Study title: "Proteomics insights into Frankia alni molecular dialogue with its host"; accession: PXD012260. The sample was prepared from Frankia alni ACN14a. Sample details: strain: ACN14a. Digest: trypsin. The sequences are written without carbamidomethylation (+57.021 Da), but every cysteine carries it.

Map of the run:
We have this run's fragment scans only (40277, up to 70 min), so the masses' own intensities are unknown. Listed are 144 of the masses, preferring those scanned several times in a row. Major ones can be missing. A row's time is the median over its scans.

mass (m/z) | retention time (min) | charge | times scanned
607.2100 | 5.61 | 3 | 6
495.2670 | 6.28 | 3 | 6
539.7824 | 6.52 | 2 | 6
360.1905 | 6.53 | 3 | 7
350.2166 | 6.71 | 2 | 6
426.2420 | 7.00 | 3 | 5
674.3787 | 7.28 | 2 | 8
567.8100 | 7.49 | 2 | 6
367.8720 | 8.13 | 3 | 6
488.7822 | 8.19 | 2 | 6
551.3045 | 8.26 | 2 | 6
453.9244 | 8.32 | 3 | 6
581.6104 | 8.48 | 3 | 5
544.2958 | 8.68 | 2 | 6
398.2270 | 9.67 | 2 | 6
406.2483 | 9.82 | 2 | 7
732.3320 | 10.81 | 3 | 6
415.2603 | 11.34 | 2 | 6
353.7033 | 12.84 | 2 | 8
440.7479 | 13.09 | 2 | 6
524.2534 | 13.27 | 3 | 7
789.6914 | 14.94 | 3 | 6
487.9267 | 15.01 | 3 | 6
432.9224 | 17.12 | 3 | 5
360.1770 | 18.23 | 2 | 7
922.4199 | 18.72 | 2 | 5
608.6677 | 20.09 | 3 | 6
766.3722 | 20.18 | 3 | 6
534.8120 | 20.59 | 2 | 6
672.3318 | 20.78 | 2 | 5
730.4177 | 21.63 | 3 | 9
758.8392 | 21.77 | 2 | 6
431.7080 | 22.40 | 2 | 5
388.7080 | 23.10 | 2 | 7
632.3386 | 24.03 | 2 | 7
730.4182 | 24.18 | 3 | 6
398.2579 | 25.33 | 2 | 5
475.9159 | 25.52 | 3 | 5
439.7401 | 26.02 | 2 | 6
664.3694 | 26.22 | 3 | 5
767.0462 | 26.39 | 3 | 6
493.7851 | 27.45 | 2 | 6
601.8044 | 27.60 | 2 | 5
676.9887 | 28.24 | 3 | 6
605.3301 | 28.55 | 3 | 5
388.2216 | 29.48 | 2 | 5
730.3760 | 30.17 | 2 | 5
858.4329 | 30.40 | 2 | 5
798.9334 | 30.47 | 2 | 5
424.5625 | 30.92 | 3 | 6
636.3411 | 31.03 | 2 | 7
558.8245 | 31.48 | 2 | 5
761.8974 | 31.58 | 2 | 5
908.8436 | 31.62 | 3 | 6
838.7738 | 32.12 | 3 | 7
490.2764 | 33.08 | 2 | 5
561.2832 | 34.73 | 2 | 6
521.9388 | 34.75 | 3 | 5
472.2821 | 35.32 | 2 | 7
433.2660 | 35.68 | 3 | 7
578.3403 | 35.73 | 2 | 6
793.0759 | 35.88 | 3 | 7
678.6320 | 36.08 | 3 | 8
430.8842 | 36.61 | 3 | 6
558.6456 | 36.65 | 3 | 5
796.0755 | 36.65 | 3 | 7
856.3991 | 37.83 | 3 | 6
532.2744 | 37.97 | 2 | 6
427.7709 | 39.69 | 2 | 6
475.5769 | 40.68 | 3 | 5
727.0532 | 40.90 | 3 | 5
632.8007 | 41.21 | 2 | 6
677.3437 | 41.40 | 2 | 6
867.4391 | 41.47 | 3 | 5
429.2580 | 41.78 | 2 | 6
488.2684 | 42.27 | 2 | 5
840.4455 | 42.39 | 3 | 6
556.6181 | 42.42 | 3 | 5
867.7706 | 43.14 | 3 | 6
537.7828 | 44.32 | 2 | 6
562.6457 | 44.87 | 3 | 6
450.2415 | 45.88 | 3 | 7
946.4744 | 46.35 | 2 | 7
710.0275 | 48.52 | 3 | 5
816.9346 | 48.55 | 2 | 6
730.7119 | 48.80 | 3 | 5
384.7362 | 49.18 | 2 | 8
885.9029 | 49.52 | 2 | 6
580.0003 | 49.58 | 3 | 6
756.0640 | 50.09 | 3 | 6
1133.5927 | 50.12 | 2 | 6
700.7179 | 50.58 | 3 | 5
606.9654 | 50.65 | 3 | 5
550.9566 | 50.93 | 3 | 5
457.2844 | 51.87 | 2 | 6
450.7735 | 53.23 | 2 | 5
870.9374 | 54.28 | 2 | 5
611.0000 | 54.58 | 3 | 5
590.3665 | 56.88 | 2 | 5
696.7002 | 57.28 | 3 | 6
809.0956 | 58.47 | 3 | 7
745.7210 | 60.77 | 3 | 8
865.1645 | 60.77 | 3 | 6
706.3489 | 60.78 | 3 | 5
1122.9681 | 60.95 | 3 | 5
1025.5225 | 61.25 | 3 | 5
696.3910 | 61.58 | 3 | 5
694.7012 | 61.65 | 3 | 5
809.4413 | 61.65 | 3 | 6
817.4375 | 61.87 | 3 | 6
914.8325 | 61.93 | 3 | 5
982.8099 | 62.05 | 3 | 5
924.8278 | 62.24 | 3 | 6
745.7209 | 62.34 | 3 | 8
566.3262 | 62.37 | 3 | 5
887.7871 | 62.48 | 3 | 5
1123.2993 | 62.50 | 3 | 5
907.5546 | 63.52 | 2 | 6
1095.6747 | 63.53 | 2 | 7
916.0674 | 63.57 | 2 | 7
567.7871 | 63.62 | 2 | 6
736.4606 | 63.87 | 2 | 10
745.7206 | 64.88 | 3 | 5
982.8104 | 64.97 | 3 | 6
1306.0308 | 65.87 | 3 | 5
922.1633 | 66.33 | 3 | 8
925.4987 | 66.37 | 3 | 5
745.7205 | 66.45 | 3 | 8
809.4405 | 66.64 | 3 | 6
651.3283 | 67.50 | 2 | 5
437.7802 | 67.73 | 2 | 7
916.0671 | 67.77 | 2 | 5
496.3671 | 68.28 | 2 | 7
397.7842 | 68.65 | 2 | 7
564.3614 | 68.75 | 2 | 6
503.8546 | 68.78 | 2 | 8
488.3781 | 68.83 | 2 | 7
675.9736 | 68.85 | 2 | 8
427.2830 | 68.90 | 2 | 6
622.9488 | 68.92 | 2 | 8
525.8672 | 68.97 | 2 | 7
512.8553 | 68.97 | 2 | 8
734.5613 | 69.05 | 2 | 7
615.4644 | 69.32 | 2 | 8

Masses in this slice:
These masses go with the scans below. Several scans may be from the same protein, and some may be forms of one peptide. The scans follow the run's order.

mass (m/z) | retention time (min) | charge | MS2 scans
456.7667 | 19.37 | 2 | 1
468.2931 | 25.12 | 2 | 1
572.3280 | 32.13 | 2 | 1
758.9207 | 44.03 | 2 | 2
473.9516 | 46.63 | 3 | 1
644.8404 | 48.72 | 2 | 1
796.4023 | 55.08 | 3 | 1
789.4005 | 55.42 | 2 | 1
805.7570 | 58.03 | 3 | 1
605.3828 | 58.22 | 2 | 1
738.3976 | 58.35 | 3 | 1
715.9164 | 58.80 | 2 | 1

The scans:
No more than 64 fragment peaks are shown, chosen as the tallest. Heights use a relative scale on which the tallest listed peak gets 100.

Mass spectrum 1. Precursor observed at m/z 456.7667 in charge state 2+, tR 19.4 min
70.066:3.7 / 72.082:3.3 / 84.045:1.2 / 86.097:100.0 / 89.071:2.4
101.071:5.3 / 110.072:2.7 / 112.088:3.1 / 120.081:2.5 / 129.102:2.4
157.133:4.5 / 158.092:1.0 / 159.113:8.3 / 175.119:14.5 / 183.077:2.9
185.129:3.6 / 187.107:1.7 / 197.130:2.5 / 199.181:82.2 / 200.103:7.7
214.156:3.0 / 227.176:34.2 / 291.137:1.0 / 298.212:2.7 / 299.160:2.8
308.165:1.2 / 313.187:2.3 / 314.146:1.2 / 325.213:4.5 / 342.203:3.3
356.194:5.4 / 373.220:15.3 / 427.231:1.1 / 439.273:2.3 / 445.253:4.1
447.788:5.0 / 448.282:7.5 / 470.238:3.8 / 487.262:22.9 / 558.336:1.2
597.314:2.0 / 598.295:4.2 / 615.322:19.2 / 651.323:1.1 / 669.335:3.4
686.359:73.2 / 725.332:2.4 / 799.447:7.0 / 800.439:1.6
Match: LLAQNPTR [0.99]
Protein: Circadian input-output histidine kinase CikA (FRAAL6455, Q0RBV2)
Peaks accounted for: y1 at 175.119, y3 at 373.220, y4 at 487.262, y5 at 615.322, y5^2 at 308.165, y6 at 686.359, y7 at 799.447, b2 at 227.176, b3 at 298.212, y1-NH3 at 158.092, y3-NH3 at 356.194, y4-NH3 at 470.238, y5-H2O at 597.314, y5-NH3 at 598.295, y5-H2O^2 at 299.160, y6-NH3 at 669.335, a2 at 199.181, int. LA-CO at 157.133, int. LA at 185.129, int. AQ at 200.103, int. LAQ at 313.187, int. AQN at 314.146, int. LAQN at 427.231, P immonium at 70.066, Q-NH3 immonium at 84.045, L/I immonium at 86.097, Q immonium at 101.071, R-NH3 immonium at 112.088

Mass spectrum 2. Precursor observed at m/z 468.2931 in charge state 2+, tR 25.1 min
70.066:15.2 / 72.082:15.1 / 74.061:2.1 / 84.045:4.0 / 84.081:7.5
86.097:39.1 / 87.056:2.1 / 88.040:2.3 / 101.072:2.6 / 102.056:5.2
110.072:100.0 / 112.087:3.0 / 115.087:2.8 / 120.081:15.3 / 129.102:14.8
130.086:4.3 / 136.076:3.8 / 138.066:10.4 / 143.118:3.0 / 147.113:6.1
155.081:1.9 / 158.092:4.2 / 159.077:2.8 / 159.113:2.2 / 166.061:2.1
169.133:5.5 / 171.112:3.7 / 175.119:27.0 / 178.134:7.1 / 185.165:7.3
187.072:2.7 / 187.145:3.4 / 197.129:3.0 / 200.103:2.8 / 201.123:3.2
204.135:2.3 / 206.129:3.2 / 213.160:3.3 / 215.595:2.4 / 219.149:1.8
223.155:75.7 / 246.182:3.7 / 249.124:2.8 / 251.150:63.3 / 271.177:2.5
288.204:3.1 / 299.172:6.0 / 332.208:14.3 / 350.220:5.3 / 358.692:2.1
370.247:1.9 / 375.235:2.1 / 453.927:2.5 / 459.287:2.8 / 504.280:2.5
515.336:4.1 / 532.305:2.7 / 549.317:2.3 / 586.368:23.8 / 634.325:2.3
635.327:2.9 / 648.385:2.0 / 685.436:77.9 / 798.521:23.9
Match: HLVAQVLR [0.99]
Protein: Circadian input-output histidine kinase CikA (FRAAL6455, Q0RBV2)
Peaks accounted for: y1 at 175.119, y2 at 288.204, y4 at 515.336, y5 at 586.368, y6 at 685.436, y7 at 798.521, b2 at 251.150, b3 at 350.220, b5 at 549.317, b6 at 648.385, y1-NH3 at 158.092, y2-NH3 at 271.177, y3-NH3 at 370.247, b3-H2O at 332.208, a2 at 223.155, prec-H2O^2 at 459.287, int. VA-CO at 143.118, int. VA at 171.112, int. LV-CO at 185.165, int. AQ at 200.103, int. LV at 213.160, int. VAQ at 299.172, V immonium at 72.082, Q-NH3 immonium at 84.045, L/I immonium at 86.097, Q immonium at 101.072, H immonium at 110.072, R-NH3 immonium at 112.087

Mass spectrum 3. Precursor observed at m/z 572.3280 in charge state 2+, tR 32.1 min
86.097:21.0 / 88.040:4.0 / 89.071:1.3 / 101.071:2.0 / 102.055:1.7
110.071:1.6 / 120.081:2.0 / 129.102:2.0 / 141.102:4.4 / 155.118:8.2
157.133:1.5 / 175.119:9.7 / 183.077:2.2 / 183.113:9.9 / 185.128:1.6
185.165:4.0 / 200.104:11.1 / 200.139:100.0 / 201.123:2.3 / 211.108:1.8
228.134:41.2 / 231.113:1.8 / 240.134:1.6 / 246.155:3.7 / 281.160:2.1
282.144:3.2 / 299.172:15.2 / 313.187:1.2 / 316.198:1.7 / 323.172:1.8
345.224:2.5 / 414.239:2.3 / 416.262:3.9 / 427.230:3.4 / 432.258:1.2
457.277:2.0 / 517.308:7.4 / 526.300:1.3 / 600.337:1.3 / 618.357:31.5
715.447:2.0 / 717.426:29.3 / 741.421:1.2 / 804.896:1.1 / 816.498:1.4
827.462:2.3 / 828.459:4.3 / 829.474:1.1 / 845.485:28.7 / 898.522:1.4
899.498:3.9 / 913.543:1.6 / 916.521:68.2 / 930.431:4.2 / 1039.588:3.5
Match: NIAQVTTAVAR [0.99]
Protein: Circadian input-output histidine kinase CikA (FRAAL6455, Q0RBV2)
Peaks accounted for: y1 at 175.119, y2 at 246.155, y3 at 345.224, y4 at 416.262, y5 at 517.308, y6 at 618.357, y7 at 717.426, y8 at 845.485, y9 at 916.521, b2 at 228.134, b3 at 299.172, b4 at 427.230, b5 at 526.300, y8-NH3 at 828.459, y8-H2O^2 at 414.239, y9-NH3 at 899.498, b2-NH3 at 211.108, b3-H2O at 281.160, b3-NH3 at 282.144, a2 at 200.139, int. IA-CO at 157.133, int. VT-H2O at 183.113, int. IA at 185.128, int. AQ at 200.104, int. VT at 201.123, int. IAQ at 313.187, L/I immonium at 86.097, Q immonium at 101.071

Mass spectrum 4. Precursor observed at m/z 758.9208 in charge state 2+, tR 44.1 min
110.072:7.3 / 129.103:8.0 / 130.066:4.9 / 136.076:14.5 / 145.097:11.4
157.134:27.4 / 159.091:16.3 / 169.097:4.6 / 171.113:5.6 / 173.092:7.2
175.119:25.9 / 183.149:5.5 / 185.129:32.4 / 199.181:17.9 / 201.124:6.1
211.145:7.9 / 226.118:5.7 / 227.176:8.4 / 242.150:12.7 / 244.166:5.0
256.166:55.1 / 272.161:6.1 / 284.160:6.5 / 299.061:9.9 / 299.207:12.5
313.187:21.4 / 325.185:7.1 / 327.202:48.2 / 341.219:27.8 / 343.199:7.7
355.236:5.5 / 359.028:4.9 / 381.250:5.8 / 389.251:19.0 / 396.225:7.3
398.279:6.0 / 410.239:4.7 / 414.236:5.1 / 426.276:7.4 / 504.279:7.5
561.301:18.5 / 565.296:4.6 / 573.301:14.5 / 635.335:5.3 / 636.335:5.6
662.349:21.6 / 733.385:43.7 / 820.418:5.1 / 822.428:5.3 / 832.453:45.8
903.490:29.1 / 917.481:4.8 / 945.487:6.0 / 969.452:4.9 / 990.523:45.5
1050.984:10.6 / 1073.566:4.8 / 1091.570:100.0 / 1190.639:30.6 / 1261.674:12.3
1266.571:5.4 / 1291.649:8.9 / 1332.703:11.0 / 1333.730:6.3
Match: AIAAVTSAVATGDLTR [0.99]
Protein: Circadian input-output histidine kinase CikA (FRAAL6455, Q0RBV2)
Peaks accounted for: y1 at 175.119, y3 at 389.251, y4 at 504.279, y5 at 561.301, y6 at 662.349, y7 at 733.385, y8 at 832.453, y9 at 903.490, y10 at 990.523, y11 at 1091.570, y12 at 1190.639, y13 at 1261.674, y14 at 1332.703, b2 at 185.129, b3 at 256.166, b4 at 327.202, b5 at 426.276, y11-H2O at 1073.566, a2 at 157.134, a4 at 299.207, a5 at 398.279, int. AT-CO at 145.097, int. AV at 171.113, int. AT at 173.092, int. VT at 201.124, int. AAV at 242.150, int. AVT at 272.161, int. AAVT at 343.199, int. IAAV at 355.236

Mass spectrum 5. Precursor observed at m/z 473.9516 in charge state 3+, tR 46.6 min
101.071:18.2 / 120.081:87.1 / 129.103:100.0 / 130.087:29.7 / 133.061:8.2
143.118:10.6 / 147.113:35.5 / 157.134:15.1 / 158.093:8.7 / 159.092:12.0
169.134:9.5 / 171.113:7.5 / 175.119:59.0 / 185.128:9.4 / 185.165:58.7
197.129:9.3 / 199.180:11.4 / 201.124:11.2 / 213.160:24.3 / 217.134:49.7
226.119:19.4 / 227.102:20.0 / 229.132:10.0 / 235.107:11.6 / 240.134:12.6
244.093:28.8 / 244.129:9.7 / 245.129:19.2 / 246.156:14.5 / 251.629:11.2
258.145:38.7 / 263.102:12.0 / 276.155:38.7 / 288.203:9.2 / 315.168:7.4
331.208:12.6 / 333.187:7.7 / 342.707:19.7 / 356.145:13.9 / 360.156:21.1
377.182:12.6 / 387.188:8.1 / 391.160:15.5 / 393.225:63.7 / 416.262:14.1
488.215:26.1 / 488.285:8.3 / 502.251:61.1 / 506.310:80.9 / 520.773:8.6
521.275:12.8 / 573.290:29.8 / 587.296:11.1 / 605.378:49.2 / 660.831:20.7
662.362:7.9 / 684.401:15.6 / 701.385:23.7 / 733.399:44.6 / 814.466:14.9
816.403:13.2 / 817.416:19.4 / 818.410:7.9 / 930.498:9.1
Match: IDKVTSGIVLFAR as its M+1 isotope [0.99]
Protein: RNA pseudouridylate synthase (FRAAL1074, Q0RRS8)
Peaks accounted for: y1 at 175.119, y2 at 246.156, y3 at 393.225, y4 at 506.310, y5 at 605.378, b7 at 701.385, b8 at 814.466, y1-NH3 at 158.093, y2-NH3 at 229.132, a2 at 201.124, int. SGI-H2O at 240.134, int. SGI at 258.145, F immonium at 120.081

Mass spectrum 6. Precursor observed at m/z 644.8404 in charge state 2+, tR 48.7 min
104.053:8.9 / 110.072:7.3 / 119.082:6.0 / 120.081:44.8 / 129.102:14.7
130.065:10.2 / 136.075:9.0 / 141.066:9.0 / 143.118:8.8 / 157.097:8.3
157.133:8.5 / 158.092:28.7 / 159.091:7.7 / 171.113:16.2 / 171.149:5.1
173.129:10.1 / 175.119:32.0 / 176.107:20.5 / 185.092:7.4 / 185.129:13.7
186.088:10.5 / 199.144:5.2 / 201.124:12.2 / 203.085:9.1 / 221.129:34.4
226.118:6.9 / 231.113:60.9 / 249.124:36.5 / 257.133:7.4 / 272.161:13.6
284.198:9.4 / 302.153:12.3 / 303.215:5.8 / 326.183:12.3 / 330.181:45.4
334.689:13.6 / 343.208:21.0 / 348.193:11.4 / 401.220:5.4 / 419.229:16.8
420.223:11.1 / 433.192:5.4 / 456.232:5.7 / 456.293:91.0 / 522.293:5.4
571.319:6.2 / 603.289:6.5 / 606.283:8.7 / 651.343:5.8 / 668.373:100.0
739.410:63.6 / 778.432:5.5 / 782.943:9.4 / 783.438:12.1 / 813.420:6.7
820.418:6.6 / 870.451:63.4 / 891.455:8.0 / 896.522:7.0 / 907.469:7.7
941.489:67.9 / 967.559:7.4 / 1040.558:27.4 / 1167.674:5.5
Match: FTVAMAPDLPAR [0.99]
Protein: Circadian input-output histidine kinase CikA (FRAAL6455, Q0RBV2)
Peaks accounted for: y1 at 175.119, y3 at 343.208, y4 at 456.293, y5 at 571.319, y6 at 668.373, y6^2 at 334.689, y7 at 739.410, y8 at 870.451, y9 at 941.489, y10 at 1040.558, b2 at 249.124, b3 at 348.193, b4 at 419.229, y1-NH3 at 158.092, y3-NH3 at 326.183, y6-NH3 at 651.343, b2-H2O at 231.113, b3-H2O at 330.181, b4-H2O at 401.220, a2 at 221.129, int. VA-CO at 143.118, int. VA at 171.113, int. TV-CO at 173.129, int. TV at 201.124, int. AM at 203.085, int. TVA at 272.161, int. VAM at 302.153, M immonium at 104.053, F immonium at 120.081
Probable second peptide in the scan: NAPSPGATASLAIAEHIVSK, charge 3, m/z 645.35; its peaks: b2 at 186.088, y7 at 783.438, y8 at 896.522, y9 at 967.559, y11 at 1167.674

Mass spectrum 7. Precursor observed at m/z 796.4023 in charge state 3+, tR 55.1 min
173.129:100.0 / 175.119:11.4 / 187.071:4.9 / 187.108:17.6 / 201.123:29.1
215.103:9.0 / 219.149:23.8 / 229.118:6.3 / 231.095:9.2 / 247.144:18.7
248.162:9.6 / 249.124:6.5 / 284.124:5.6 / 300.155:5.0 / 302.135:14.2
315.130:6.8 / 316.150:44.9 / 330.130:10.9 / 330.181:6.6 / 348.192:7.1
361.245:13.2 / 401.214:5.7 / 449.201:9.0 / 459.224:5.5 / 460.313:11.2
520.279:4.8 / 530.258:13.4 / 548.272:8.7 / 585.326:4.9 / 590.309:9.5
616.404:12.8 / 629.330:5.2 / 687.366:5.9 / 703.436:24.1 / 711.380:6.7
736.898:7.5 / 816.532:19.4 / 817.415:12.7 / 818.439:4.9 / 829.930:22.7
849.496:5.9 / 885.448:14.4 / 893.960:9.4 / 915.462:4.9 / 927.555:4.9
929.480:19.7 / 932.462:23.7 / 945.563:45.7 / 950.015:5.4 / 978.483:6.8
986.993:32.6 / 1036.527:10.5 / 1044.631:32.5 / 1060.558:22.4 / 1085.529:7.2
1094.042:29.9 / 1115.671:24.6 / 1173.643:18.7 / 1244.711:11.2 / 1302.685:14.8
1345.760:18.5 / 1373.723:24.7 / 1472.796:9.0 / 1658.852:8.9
Match: SIDVDAQGEVAELKDNINAMVR [0.99]
Protein: Circadian input-output histidine kinase CikA (FRAAL6455, Q0RBV2)
Peaks accounted for: y1 at 175.119, y5 at 590.309, y8 at 932.462, y9 at 1060.558, y10 at 1173.643, y11 at 1302.685, y12 at 1373.723, y12^2 at 687.366, y13 at 1472.796, y13^2 at 736.898, y15 at 1658.852, y15^2 at 829.930, y16^2 at 893.960, y17^2 at 929.480, y18^2 at 986.993, y19^2 at 1036.527, y20^2 at 1094.042, b2 at 201.123, b3 at 316.150, y16-NH3^2 at 885.448, y18-NH3^2 at 978.483, a2 at 173.129, int. DA at 187.071, int. DV-CO at 187.108, int. DV at 215.103, int. ID at 229.118, int. EVA at 300.155, int. DAQ at 315.130, int. DVD at 330.130
Probable second peptide in the scan: VFTEAVELSGVVLTK, charge 2, m/z 796.45; its peaks: b2 at 247.144, y2 at 248.162, b3 at 348.192, y3 at 361.245, y4 at 460.313, b5 at 548.272, y6 at 616.404, y7 at 703.436, y9 at 945.563, y10 at 1044.631, y11 at 1115.671, y12 at 1244.711, y13 at 1345.760

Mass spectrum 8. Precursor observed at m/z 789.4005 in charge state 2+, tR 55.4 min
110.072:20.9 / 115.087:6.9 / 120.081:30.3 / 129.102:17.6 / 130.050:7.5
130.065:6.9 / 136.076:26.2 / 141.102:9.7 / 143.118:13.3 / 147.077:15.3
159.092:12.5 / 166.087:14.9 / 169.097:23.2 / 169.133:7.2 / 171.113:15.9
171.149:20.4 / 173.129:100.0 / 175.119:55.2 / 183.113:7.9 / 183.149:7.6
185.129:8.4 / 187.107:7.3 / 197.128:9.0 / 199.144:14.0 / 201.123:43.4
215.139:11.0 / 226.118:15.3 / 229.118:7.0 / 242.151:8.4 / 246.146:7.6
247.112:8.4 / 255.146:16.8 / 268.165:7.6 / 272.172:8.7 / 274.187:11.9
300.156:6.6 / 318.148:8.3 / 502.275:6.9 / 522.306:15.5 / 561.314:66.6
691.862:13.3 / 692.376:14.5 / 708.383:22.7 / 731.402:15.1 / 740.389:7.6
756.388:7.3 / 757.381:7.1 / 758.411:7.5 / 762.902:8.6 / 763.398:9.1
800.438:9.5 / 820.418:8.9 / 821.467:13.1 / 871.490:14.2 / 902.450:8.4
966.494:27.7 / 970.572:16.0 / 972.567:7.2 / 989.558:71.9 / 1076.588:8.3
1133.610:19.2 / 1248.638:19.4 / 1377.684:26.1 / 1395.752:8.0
Match: TVEDGSPALWAYIR [0.99]
Protein: HD domain-containing protein (FRAAL4334, Q0RHP9)
Peaks accounted for: y1 at 175.119, y4 at 522.306, y5 at 708.383, y6 at 821.467, y8 at 989.558, y9 at 1076.588, y10 at 1133.610, y11 at 1248.638, y12 at 1377.684, b2 at 201.123, b2-H2O at 183.113, a2 at 173.129, int. PA-CO at 141.102, int. PA at 169.097, int. AL at 185.129, int. VE at 229.118, Y immonium at 136.076, W immonium at 159.092

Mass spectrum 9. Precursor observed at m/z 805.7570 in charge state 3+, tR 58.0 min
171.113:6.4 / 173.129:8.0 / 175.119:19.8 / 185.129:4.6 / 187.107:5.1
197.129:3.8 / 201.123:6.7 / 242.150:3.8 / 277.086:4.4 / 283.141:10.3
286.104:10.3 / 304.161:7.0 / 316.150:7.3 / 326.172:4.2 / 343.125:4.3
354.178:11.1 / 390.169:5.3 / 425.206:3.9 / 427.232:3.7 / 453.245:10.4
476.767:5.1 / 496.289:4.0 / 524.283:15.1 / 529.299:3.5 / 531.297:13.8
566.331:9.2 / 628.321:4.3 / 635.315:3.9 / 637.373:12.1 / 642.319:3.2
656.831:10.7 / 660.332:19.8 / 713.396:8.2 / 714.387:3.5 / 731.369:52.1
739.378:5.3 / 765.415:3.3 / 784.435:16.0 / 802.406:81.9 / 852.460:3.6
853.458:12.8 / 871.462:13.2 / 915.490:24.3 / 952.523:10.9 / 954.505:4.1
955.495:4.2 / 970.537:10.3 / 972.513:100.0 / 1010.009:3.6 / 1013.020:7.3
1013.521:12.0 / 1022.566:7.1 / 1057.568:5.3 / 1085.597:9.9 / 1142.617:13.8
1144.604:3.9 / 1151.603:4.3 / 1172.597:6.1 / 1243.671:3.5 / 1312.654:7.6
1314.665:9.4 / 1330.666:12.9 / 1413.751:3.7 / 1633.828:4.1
Match: APGQAVLFSVSDTGIGIAAENLER [0.98]
Protein: Circadian input-output histidine kinase CikA (FRAAL6455, Q0RBV2)
Peaks accounted for: y1 at 175.119, y2 at 304.161, y5 at 660.332, y6 at 731.369, y7 at 802.406, y8 at 915.490, y9 at 972.513, y10 at 1085.597, y11 at 1142.617, y12 at 1243.671, b4 at 354.178, b6 at 524.283, b7 at 637.373, b8 at 784.435, b9 at 871.462, b10 at 970.537, b11 at 1057.568, b12 at 1172.597, b14 at 1330.666, y5-H2O at 642.319, y9-H2O at 954.505, y9-NH3 at 955.495, b9-H2O at 853.458, b10-H2O at 952.523, b14-H2O at 1312.654, a6 at 496.289, a12 at 1144.604, int. AV at 171.113, int. IA at 185.129, int. SV at 187.107, int. GIA at 242.150, int. PGQ at 283.141, int. PGQAV at 453.245, int. PGQAVL at 566.331

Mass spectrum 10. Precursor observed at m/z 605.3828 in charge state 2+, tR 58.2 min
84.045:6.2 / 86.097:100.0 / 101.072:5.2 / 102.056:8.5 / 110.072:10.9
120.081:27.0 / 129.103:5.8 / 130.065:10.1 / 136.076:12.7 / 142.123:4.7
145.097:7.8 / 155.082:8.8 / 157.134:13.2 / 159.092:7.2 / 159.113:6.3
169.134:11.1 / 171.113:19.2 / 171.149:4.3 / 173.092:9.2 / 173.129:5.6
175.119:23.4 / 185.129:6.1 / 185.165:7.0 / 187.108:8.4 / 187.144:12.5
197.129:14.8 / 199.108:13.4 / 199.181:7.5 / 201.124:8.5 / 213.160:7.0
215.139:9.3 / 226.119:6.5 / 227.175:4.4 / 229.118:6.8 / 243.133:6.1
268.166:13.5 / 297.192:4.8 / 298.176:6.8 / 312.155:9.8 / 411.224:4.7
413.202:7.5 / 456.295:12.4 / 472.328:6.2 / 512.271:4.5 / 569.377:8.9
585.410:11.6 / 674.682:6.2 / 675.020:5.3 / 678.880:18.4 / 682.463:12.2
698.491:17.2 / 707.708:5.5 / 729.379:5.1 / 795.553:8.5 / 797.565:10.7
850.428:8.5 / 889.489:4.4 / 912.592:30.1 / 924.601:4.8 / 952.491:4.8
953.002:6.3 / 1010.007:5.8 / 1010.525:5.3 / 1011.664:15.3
Match: ATLELLLPLAR [0.99]
Protein: Transcriptional regulator (FRAAL4821, Q0RGC6)
Peaks accounted for: y1 at 175.119, y4 at 456.295, y5 at 569.377, y6 at 682.463, y7 at 795.553, b2 at 173.092, b2-H2O at 155.082, b3-H2O at 268.166, a2 at 145.097, E-H2O immonium at 84.045, L/I immonium at 86.097, E immonium at 102.056

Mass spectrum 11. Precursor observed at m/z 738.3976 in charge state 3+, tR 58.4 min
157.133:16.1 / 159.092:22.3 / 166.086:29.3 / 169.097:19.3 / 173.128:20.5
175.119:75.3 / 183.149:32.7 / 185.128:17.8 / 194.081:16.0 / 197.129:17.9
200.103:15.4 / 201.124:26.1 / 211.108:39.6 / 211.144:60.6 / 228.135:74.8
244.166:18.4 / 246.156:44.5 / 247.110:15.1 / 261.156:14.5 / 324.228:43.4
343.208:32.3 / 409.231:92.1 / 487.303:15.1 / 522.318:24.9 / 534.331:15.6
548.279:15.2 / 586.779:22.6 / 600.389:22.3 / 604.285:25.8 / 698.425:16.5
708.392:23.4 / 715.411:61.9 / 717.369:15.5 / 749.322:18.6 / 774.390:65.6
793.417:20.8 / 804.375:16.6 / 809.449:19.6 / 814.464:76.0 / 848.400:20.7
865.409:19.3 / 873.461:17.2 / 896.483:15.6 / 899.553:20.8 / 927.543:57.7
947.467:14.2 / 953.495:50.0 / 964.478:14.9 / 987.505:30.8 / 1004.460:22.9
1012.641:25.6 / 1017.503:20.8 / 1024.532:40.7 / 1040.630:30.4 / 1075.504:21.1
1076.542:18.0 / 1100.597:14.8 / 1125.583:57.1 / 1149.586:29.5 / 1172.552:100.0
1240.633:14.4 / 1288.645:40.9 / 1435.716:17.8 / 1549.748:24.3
Match: VQPLLLNFYTAGSTWLPHR [0.99]
Protein: HD domain-containing protein (FRAAL4334, Q0RHP9)
Peaks accounted for: y1 at 175.119, y3 at 409.231, y4 at 522.318, y5 at 708.392, y6 at 809.449, y7 at 896.483, y8 at 953.495, y9 at 1024.532, y10 at 1125.583, y11 at 1288.645, y12 at 1435.716, y13 at 1549.748, b2 at 228.135, b2-NH3 at 211.108, b5-NH3 at 534.331, int. PLL at 324.228, int. PLLLNF at 698.425, W immonium at 159.092
Probable second peptide in the scan: QAAEAGTAQLTALNVGLGWDAR, charge 3, m/z 738.38; its peaks: b2 at 200.103, y2 at 246.156, y5 at 604.285, y6 at 717.369, y7 at 774.390, y8 at 873.461, y9 at 987.505

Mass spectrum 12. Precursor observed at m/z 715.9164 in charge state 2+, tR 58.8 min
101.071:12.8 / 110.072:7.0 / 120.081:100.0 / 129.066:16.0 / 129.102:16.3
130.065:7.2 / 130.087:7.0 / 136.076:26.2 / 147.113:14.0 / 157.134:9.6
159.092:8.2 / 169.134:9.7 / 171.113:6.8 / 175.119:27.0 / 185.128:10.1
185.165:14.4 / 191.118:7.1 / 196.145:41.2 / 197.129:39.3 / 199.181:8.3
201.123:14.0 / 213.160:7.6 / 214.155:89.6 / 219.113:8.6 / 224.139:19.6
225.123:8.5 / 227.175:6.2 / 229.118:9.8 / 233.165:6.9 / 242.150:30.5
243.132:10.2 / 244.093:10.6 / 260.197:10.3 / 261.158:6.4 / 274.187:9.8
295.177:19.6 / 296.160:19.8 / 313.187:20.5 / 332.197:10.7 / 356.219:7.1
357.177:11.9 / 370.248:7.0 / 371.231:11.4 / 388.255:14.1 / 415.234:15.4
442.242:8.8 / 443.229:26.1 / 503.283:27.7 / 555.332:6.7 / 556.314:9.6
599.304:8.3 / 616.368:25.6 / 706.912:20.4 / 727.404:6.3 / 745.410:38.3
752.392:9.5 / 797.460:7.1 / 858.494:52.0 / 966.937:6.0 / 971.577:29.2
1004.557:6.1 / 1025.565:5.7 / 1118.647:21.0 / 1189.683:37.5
Match: QIAFLLEIDQLK [0.99]
Protein: HD domain-containing protein (FRAAL4334, Q0RHP9)
Peaks accounted for: y1 at 147.113, y2 at 260.197, y3 at 388.255, y4 at 503.283, y5 at 616.368, y6 at 745.410, y7 at 858.494, y8 at 971.577, y9 at 1118.647, y10 at 1189.683, b2 at 242.150, b3 at 313.187, y1-H2O at 129.102, y1-NH3 at 130.087, y3-H2O at 370.248, y3-NH3 at 371.231, y6-H2O at 727.404, b2-H2O at 224.139, b2-NH3 at 225.123, b3-H2O at 295.177, b3-NH3 at 296.160, b4-H2O at 442.242, b4-NH3 at 443.229, b5-H2O at 555.332, b5-NH3 at 556.314, b7-H2O at 797.460, b9-H2O at 1025.565, a1 at 101.071, a2 at 214.155, prec-H2O^2 at 706.912, int. IA-CO at 157.134, int. IA at 185.128, int. AF-CO at 191.118, int. LL-CO at 199.181, int. ID-CO at 201.123, int. AF at 219.113, int. LL at 227.175, int. ID at 229.118, int. FL-CO at 233.165, int. LE at 243.132, int. DQ at 244.093, int. FL at 261.158, int. IAF at 332.197, int. LLE at 356.219, int. IDQ at 357.177, F immonium at 120.081

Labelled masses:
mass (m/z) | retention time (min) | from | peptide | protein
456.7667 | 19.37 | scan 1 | LLAQNPTR | Circadian input-output histidine kinase CikA (Q0RBV2)
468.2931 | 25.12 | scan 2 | HLVAQVLR | Circadian input-output histidine kinase CikA (Q0RBV2)
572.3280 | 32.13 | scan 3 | NIAQVTTAVAR | Circadian input-output histidine kinase CikA (Q0RBV2)
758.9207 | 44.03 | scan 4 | AIAAVTSAVATGDLTR | Circadian input-output histidine kinase CikA (Q0RBV2)
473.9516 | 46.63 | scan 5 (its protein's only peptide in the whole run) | IDKVTSGIVLFAR as its M+1 isotope | RNA pseudouridylate synthase (Q0RRS8) (rests on one peptide)
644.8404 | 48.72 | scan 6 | FTVAMAPDLPAR | Circadian input-output histidine kinase CikA (Q0RBV2)
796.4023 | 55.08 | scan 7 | SIDVDAQGEVAELKDNINAMVR | Circadian input-output histidine kinase CikA (Q0RBV2)
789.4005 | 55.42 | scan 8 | TVEDGSPALWAYIR | HD domain-containing protein (Q0RHP9)
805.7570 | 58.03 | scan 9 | APGQAVLFSVSDTGIGIAAENLER | Circadian input-output histidine kinase CikA (Q0RBV2)
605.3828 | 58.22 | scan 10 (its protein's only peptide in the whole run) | ATLELLLPLAR | Transcriptional regulator (Q0RGC6) (rests on one peptide)
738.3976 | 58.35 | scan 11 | VQPLLLNFYTAGSTWLPHR | HD domain-containing protein (Q0RHP9)
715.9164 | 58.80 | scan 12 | QIAFLLEIDQLK | HD domain-containing protein (Q0RHP9)

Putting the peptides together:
- Scans 1, 2, 3, 4, 6, 7 and 9: 7 peptides of Circadian input-output histidine kinase CikA (FRAAL6455, Q0RBV2). These scans cover residues 523-533, 615-652, 929-936, 1005-1016, 1022-1029 and 1059-1082 of its 1340 residues.
- Scans 8, 11 and 12: 3 peptides of HD domain-containing protein (FRAAL4334, Q0RHP9). These scans cover residues 19-30, 149-167 and 179-192 of its 206 residues.